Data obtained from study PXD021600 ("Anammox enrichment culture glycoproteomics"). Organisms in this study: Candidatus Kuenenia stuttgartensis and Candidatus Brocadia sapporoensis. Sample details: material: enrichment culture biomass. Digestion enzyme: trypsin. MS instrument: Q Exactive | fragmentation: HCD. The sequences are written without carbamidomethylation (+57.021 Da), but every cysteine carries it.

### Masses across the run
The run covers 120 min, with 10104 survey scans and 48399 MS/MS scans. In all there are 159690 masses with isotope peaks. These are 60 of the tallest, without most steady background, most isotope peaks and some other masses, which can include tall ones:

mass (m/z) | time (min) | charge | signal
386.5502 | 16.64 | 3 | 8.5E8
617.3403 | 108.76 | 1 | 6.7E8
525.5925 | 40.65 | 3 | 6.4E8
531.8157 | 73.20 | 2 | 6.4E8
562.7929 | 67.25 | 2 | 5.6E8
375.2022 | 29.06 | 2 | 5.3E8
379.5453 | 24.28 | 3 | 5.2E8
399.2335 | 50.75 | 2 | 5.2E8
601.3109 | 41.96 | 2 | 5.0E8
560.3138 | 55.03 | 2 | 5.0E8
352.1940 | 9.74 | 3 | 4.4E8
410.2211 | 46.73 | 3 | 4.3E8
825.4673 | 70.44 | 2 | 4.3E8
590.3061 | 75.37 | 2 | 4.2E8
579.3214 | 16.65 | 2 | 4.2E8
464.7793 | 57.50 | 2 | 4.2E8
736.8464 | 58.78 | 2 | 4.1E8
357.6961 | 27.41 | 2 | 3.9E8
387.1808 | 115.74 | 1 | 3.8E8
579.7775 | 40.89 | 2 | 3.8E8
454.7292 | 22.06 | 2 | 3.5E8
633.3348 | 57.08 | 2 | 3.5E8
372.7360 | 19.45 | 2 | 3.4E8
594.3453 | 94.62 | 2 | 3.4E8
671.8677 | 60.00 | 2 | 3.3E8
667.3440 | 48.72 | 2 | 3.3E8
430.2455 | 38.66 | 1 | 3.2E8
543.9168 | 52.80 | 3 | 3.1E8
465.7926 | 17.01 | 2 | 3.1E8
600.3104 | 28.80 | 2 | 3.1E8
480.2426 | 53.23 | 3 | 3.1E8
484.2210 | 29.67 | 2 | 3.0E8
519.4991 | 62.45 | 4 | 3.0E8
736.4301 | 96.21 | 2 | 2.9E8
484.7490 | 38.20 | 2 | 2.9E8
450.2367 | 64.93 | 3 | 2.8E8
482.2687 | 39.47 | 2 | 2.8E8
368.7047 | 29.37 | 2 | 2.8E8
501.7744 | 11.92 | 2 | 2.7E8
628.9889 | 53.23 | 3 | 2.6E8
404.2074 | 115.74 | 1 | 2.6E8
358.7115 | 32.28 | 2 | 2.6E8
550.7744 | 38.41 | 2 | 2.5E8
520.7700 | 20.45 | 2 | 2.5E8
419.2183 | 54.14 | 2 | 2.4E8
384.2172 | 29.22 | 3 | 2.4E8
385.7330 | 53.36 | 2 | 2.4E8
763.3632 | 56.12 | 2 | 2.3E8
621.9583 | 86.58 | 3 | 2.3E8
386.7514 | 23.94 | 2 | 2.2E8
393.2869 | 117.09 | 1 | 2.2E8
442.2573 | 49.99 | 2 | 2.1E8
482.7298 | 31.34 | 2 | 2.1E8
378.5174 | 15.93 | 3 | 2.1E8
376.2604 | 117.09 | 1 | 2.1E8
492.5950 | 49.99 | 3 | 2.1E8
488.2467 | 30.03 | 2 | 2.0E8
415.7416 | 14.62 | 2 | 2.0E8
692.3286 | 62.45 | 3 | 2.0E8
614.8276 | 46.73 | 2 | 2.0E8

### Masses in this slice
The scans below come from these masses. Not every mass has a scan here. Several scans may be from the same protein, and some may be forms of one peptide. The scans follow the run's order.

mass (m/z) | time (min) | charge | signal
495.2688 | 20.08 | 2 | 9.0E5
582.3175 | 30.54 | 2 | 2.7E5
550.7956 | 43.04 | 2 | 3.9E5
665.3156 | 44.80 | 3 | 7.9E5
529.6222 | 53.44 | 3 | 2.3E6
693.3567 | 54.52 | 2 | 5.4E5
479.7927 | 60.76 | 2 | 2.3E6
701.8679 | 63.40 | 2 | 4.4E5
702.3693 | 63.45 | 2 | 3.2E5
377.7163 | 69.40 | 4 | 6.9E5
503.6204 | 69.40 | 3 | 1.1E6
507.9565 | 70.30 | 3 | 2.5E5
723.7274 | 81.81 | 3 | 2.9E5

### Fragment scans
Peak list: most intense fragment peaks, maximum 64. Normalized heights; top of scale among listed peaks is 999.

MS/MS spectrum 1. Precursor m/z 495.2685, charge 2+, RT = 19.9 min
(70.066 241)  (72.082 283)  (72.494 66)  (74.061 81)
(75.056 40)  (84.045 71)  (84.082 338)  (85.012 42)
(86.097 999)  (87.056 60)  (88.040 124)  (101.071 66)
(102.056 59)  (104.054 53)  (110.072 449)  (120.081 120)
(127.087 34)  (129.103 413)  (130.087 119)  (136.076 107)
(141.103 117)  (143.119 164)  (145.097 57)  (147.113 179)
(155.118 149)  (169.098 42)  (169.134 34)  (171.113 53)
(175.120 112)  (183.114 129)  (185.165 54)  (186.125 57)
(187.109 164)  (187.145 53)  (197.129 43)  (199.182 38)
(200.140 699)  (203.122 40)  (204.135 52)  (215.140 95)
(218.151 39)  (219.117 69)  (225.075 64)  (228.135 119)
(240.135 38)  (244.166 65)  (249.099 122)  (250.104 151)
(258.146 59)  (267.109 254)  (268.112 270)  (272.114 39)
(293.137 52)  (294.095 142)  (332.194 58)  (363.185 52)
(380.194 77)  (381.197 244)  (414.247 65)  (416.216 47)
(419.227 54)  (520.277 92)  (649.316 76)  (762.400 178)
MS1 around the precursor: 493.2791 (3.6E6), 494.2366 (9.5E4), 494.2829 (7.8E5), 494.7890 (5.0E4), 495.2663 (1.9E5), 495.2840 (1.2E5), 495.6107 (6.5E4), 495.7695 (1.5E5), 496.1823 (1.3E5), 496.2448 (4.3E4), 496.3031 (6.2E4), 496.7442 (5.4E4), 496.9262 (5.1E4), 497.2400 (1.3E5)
ID: NILETSGQK, 0.99
Labelled peaks: 74.061 immonium T | 84.045 immonium E-H2O | 84.082 immonium K-NH3 | 86.097 immonium L/I | 87.056 a1 | 101.071 immonium Q | 102.056 immonium E | 129.103 y1-H2O | 130.087 y1-NH3 | 147.113 y1 | 200.140 a2 | 228.135 b2 | 258.146 y2-NH3 | 332.194 y3 | 419.227 y4 | 520.277 y5 | 649.316 y6 | 762.400 y7

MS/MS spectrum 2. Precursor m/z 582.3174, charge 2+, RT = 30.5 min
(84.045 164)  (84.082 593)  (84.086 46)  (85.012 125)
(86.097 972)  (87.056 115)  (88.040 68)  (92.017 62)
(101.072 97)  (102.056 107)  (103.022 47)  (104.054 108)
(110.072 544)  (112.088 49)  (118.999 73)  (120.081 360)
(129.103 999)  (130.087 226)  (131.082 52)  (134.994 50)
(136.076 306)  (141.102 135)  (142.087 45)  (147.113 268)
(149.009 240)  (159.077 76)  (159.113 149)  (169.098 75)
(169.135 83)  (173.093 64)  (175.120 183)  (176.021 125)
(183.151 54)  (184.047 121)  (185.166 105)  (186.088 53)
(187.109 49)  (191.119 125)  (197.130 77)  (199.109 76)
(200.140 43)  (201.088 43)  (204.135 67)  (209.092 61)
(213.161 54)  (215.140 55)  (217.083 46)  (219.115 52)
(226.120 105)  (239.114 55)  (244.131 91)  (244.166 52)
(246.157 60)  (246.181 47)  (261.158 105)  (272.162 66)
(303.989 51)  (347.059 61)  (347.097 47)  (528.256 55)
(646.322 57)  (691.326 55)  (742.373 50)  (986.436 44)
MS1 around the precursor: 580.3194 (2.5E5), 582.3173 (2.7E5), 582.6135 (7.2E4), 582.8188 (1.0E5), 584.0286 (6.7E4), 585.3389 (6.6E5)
ID: AFTHAYLVNK, 0.75
Labelled peaks: 84.082 immonium K-NH3 | 86.097 immonium L/I | 87.056 immonium N | 110.072 immonium H | 120.081 immonium F | 129.103 y1-H2O | 130.087 y1-NH3 | 136.076 immonium Y | 147.113 y1 | 191.119 a2 | 219.115 b2 | 244.131 y2-NH3 | 261.158 y2 | 528.256 b5 | 691.326 b6

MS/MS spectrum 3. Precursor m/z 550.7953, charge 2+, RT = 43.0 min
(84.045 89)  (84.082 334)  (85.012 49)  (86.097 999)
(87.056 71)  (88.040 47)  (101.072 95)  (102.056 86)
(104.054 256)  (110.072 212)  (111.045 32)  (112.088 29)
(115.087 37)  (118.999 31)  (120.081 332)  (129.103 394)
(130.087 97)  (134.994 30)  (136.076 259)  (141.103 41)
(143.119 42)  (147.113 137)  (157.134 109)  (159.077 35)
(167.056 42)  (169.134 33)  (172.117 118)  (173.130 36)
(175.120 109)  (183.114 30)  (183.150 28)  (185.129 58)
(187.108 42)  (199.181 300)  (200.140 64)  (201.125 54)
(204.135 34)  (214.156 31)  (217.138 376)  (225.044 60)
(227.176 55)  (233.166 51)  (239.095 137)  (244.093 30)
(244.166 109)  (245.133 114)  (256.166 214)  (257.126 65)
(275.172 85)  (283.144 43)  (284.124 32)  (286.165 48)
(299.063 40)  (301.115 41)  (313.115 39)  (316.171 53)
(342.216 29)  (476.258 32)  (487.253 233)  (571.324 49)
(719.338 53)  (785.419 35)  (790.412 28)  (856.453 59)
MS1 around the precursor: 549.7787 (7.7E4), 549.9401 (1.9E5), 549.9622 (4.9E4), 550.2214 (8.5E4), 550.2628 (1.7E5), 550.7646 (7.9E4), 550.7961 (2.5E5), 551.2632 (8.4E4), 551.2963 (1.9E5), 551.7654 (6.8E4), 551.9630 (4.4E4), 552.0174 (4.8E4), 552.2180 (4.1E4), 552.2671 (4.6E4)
ID: MLAANIPDAGK, 0.99
Labelled peaks: 84.082 immonium K-NH3 | 86.097 immonium L/I | 87.056 immonium N | 88.040 immonium D | 104.054 immonium M | 129.103 y1-H2O | 130.087 y1-NH3 | 147.113 y1 | 187.108 y2-NH3 | 204.135 y2 | 217.138 a2 | 244.093 internal-DAG | 245.133 b2 | 256.166 internal-LAA | 257.126 internal-AAN | 275.172 y3 | 284.124 internal-PDA | 316.171 b3 | 487.253 y5 | 785.419 y8 | 856.453 y9

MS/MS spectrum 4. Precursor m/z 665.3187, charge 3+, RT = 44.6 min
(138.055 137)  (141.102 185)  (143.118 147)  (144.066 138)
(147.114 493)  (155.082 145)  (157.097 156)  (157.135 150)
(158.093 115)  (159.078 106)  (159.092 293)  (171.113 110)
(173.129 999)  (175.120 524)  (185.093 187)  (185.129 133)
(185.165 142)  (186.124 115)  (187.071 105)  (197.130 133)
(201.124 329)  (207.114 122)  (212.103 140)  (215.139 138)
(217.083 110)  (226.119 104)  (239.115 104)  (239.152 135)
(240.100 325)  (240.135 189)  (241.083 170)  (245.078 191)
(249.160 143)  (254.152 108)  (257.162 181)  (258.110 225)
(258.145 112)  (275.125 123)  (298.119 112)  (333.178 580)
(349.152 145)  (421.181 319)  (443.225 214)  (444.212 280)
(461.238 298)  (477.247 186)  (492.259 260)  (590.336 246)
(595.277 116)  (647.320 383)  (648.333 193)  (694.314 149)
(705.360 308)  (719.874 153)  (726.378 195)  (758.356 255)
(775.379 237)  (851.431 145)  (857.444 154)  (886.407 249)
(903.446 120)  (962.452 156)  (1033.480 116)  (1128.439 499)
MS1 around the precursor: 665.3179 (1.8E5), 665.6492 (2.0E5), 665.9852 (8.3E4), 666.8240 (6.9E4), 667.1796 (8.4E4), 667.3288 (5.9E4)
ID: KQGYIDEQEQQWQGEK, 0.99
Labelled peaks: 147.114 y1 | 159.092 immonium W | 239.152 b2-H2O | 240.135 b2-NH3 | 257.162 b2 | 258.145 y2-H2O | 333.178 y3 | 349.152 internal-QGY | 443.225 y4-H2O | 444.212 y4-NH3 | 461.238 y4 | 477.247 b4 | 590.336 b5 | 647.320 y5 | 705.360 b6 | 758.356 y6-NH3 | 775.379 y6 | 886.407 y7-NH3 | 903.446 y7 | 962.452 b8

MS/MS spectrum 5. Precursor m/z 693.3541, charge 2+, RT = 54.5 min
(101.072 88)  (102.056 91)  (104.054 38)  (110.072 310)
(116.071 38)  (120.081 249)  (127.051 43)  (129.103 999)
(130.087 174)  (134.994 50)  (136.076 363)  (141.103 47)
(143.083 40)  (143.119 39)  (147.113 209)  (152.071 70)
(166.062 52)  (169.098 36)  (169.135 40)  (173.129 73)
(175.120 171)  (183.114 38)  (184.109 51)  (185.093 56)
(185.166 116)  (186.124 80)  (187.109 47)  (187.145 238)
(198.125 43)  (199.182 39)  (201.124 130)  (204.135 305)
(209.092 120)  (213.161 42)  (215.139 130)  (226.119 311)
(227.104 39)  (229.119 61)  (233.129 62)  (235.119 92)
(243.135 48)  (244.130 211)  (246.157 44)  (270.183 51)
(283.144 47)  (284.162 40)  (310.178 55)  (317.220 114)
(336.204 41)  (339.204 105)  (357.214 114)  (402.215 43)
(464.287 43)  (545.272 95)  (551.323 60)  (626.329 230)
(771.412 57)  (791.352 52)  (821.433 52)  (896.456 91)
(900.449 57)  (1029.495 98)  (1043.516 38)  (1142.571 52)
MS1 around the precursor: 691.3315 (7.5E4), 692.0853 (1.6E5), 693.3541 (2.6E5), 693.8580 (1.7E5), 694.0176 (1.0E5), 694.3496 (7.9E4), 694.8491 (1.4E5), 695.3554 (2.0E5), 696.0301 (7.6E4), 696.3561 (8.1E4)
ID: DKIEEGYSFIGK, 0.99
Labelled peaks: 102.056 immonium E | 120.081 immonium F | 129.103 y1-H2O | 130.087 y1-NH3 | 136.076 immonium Y | 147.113 y1 | 186.124 y2-H2O | 187.109 y2-NH3 | 204.135 y2 | 226.119 b2-H2O | 227.104 b2-NH3 | 244.130 b2 | 317.220 y3 | 339.204 b3-H2O | 357.214 b3 | 464.287 y4 | 551.323 y5 | 771.412 y7 | 900.449 y8 | 1029.495 y9 | 1142.571 y10

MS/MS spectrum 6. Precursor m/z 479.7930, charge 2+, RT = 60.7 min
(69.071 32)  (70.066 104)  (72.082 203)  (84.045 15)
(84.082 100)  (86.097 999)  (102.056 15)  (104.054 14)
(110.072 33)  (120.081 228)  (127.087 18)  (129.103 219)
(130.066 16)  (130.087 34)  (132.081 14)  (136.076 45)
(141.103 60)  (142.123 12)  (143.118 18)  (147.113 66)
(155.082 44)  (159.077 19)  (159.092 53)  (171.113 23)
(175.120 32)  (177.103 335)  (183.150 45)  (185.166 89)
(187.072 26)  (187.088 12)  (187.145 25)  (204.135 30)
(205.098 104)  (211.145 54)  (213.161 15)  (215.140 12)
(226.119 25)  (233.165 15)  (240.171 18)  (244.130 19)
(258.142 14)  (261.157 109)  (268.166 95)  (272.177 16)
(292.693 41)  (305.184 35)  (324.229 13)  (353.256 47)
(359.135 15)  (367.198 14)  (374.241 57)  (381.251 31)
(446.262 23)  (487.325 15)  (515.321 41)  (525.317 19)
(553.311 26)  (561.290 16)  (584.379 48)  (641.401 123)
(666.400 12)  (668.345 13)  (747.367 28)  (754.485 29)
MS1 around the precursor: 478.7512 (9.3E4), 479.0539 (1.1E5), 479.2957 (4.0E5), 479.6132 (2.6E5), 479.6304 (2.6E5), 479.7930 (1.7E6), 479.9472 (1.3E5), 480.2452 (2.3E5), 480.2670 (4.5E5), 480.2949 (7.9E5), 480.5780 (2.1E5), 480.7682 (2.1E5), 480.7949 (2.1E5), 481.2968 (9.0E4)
ID: GFIGPLLNK, 0.99
Labelled peaks: 70.066 immonium P | 84.082 immonium K-NH3 | 86.097 immonium L/I | 120.081 immonium F | 127.087 internal-GP-CO | 129.103 y1-H2O | 130.087 y1-NH3 | 143.118 internal-IG-CO | 147.113 y1 | 155.082 internal-GP | 171.113 internal-IG | 177.103 a2 | 183.150 internal-PL-CO | 187.088 b2-H2O | 205.098 b2 | 211.145 internal-PL | 244.130 y2-NH3 | 261.157 y2 | 268.166 internal-IGP | 292.693 y5++ | 324.229 internal-PLL | 374.241 y3 | 381.251 internal-IGPL | 487.325 y4 | 584.379 y5 | 641.401 y6 | 754.485 y7

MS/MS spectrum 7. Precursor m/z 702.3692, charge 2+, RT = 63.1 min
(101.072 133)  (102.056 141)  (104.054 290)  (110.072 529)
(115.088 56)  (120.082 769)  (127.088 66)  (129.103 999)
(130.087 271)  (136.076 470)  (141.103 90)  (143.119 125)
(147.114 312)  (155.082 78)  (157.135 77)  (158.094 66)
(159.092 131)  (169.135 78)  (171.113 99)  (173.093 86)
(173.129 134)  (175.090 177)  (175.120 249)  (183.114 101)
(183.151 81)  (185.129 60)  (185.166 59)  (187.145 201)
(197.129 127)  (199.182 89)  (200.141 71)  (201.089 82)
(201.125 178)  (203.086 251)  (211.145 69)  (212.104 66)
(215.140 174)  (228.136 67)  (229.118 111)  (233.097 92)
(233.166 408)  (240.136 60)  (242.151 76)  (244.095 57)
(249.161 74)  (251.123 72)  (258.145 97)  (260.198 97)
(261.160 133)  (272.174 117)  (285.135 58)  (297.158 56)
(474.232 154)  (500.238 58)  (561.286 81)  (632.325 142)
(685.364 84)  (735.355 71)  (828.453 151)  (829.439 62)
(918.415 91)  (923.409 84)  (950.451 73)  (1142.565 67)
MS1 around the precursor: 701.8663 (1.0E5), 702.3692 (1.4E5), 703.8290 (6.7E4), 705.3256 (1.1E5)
ID: FIAENPVAGLDEK isolated at M+1, 0.85
Labelled peaks: 102.056 immonium E | 120.082 immonium F | 129.103 y1-H2O | 130.087 y1-NH3 | 147.114 y1 | 228.136 internal-VAG | 233.166 a2 | 242.151 internal-AGL | 258.145 y2-H2O | 261.160 b2 | 561.286 y5 | 632.325 y6 | 828.453 y8 | 1142.565 y11

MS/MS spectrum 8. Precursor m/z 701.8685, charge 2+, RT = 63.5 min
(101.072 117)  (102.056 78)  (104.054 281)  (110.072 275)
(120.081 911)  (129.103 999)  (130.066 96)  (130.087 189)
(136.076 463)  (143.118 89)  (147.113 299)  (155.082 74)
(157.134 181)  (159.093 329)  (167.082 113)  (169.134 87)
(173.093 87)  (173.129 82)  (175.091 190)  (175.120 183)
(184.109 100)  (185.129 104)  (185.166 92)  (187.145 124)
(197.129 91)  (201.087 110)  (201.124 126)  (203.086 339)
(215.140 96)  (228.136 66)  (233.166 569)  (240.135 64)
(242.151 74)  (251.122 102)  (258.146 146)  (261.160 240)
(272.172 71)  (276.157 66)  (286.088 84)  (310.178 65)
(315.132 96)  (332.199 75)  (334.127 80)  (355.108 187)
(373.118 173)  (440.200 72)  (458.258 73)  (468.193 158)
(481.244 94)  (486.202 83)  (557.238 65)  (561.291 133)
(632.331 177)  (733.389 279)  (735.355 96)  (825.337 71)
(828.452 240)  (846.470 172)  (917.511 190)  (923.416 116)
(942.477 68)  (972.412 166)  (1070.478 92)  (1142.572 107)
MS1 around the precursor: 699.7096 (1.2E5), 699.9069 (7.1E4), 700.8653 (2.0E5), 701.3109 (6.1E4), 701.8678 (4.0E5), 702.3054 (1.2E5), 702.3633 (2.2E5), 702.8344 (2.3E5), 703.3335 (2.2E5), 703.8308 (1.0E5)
ID: FIAENPVAGLDEK, 0.99
Labelled peaks: 102.056 immonium E | 120.081 immonium F | 129.103 y1-H2O | 130.087 y1-NH3 | 147.113 y1 | 228.136 internal-VAG | 233.166 a2 | 242.151 internal-AGL | 258.146 y2-H2O | 261.160 b2 | 276.157 y2 | 315.132 internal-AEN | 332.199 b3 | 561.291 y5 | 632.331 y6 | 828.452 y8 | 1142.572 y11

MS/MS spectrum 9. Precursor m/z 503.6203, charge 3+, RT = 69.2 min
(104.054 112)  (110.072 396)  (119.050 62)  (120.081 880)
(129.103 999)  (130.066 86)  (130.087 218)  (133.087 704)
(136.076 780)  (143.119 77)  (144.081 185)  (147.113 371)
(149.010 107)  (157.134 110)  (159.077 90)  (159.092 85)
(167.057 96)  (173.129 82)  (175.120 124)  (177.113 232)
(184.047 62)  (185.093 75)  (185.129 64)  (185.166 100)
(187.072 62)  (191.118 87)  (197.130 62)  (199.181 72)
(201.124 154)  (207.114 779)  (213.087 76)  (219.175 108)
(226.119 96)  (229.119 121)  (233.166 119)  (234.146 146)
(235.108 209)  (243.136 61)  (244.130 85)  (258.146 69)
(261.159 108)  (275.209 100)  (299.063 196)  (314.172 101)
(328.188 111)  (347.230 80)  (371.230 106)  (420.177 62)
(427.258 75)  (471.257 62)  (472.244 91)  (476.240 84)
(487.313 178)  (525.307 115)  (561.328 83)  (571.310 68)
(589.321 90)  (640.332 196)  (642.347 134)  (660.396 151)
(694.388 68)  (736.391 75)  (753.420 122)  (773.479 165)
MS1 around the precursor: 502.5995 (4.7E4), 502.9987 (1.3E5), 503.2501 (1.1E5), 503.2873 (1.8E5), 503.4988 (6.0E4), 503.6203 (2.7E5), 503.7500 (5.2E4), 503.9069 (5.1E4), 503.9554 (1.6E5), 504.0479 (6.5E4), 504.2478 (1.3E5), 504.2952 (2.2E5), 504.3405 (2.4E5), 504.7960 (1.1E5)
ID: DKDLVALLDSYKK isolated at M+1, 0.99
Labelled peaks: 129.103 y1-H2O | 130.087 y1-NH3 | 136.076 immonium Y | 147.113 y1 | 226.119 b2-H2O | 244.130 b2 | 275.209 y2 | 328.188 internal-DLV | 472.244 b4 | 525.307 y4 | 571.310 b5 | 640.332 y5 | 642.347 b6 | 736.391 y6-NH3 | 753.420 y6

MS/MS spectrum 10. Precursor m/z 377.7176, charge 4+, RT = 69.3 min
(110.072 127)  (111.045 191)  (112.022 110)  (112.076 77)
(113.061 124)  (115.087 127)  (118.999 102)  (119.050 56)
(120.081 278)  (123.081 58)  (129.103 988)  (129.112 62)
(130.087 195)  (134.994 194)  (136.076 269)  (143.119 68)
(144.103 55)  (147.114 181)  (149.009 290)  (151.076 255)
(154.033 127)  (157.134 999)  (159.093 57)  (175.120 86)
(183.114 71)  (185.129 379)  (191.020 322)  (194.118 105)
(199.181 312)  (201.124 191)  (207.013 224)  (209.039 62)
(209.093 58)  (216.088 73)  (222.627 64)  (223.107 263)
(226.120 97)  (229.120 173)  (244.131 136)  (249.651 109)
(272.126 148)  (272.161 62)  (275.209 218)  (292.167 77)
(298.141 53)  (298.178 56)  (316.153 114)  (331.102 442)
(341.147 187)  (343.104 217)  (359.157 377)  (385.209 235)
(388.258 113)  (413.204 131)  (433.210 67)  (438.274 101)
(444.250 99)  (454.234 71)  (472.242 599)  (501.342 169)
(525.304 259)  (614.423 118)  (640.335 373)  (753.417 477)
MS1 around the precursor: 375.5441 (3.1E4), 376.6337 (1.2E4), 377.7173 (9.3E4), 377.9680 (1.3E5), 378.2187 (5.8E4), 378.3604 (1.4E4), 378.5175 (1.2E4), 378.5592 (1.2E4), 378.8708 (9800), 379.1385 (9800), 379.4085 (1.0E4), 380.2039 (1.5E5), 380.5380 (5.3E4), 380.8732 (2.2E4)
ID: DKDLVALLDSYKK, 0.99
Labelled peaks: 129.103 y1-H2O | 130.087 y1-NH3 | 136.076 immonium Y | 147.114 y1 | 226.120 b2-H2O | 244.131 b2 | 275.209 y2 | 298.141 internal-LDS-H2O | 316.153 internal-LDS | 341.147 b3-H2O | 359.157 b3 | 438.274 y3 | 444.250 a4 | 454.234 b4-H2O | 472.242 b4 | 525.304 y4 | 640.335 y5 | 753.417 y6

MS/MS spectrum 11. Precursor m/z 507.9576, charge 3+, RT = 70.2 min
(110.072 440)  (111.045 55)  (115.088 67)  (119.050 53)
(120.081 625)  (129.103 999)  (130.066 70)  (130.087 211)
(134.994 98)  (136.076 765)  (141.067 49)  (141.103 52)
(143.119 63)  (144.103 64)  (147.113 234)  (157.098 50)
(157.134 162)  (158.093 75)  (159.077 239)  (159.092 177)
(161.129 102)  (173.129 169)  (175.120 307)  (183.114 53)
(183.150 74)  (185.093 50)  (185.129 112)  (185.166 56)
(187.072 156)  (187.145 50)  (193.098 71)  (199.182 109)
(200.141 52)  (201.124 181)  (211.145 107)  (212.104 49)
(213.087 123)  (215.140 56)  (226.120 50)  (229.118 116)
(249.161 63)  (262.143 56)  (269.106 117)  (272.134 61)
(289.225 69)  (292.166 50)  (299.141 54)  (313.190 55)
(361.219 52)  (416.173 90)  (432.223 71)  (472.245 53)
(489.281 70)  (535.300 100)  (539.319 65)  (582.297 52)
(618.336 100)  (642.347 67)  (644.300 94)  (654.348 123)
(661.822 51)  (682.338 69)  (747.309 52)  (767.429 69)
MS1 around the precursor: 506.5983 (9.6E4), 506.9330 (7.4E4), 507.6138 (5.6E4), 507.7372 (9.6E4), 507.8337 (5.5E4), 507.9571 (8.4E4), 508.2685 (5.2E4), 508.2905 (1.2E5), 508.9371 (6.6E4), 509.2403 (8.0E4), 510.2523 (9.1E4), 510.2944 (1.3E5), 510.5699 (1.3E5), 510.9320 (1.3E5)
Relative to scan 10, this peptide measures about 14.01 Da heavier. Shared peaks include that scan's b4 and y1. Moved by the same mass: that scan's y2 to 289.225, y4 to 539.319, y5 to 654.348, y6 to 767.429.
ID: DKDLVALLDSYK[Methyl]K, 0.75
Labelled peaks: 129.103 y1-H2O | 130.087 y1-NH3 | 136.076 immonium Y | 147.113 y1 | 226.120 b2-H2O | 289.225 y2 | 472.245 b4 | 539.319 y4 | 642.347 b6 | 654.348 y5 | 767.429 y6

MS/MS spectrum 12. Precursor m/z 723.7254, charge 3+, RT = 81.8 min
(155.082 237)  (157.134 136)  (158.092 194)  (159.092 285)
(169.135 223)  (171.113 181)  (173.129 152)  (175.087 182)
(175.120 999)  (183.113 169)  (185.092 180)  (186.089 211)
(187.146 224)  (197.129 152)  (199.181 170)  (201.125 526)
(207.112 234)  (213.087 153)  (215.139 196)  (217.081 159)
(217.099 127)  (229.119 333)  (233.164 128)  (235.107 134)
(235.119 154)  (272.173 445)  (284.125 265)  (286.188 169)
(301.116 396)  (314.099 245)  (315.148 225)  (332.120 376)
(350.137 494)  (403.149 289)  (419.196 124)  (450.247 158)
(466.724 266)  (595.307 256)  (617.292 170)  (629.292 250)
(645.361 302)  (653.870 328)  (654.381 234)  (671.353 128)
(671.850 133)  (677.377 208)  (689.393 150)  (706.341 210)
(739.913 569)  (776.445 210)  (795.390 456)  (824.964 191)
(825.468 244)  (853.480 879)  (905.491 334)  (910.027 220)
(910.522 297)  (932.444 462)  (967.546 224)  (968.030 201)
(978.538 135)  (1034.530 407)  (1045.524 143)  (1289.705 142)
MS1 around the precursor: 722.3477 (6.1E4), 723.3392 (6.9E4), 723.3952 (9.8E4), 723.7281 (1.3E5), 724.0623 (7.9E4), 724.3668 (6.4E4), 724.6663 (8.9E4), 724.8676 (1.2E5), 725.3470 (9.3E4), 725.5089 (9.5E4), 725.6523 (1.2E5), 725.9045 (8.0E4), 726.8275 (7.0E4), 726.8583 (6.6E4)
ID: FSDLGGITAPPTRPIPLMER isolated at M+1, 0.90
Labelled peaks: 158.092 y1-NH3 | 175.120 y1 | 207.112 a2 | 217.099 b2-H2O | 235.107 b2 | 332.120 b3-H2O | 350.137 b3 | 645.361 y11-NH3++ | 653.870 y11++ | 689.393 y12++ | 739.913 y13++ | 824.964 y15++ | 825.468 y15++ iso1 | 853.480 y16++ | 910.027 y17++ | 910.522 y17++ iso1 | 967.546 y18++ | 1289.705 y11-NH3

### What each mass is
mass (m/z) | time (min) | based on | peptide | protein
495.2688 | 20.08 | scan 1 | NILETSGQK | NqrF
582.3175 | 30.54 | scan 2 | AFTHAYLVNK (uncertain) | Elp3/MiaA/NifB-like radical SAM core domain-containing protein (Q1PVW6), if the peptide is right
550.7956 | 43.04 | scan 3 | MLAANIPDAGK | NqrF
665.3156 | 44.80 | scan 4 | KQGYIDEQEQQWQGEK | NqrF
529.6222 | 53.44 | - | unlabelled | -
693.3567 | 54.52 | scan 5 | DKIEEGYSFIGK | NqrF
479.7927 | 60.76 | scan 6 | GFIGPLLNK | NqrF
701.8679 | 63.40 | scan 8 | FIAENPVAGLDEK | Elp3/MiaA/NifB-like radical SAM core domain-containing protein (Q1PVW6)
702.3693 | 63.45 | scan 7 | FIAENPVAGLDEK isolated at M+1 | Elp3/MiaA/NifB-like radical SAM core domain-containing protein (Q1PVW6)
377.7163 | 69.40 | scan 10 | DKDLVALLDSYKK | NqrF
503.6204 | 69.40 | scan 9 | DKDLVALLDSYKK isolated at M+1 | NqrF
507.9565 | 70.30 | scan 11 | DKDLVALLDSYK[Methyl]K (uncertain) | NqrF, if the peptide is right
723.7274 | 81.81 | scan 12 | FSDLGGITAPPTRPIPLMER isolated at M+1 | Elp3/MiaA/NifB-like radical SAM core domain-containing protein (Q1PVW6)

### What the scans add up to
- Scans 1, 3, 4, 5, 6, 9 and 10: 6 peptides of Putative Na(+)-translocating NADH-quinone reductase subunit F (NqrF, Q1Q254, Kuenenia stuttgartiensis). These scans cover residues 396-420, 483-493, 510-521 and 524-545 of its 545 residues. Scan 11 may belong here too.
- Scans 7, 8 and 12: 2 peptides of Elp3/MiaA/NifB-like radical SAM core domain-containing protein (kustc0634, Q1PVW6, Kuenenia stuttgartiensis). These scans cover residues 180-199 and 384-396 of its 478 residues. Scan 2 may belong here too.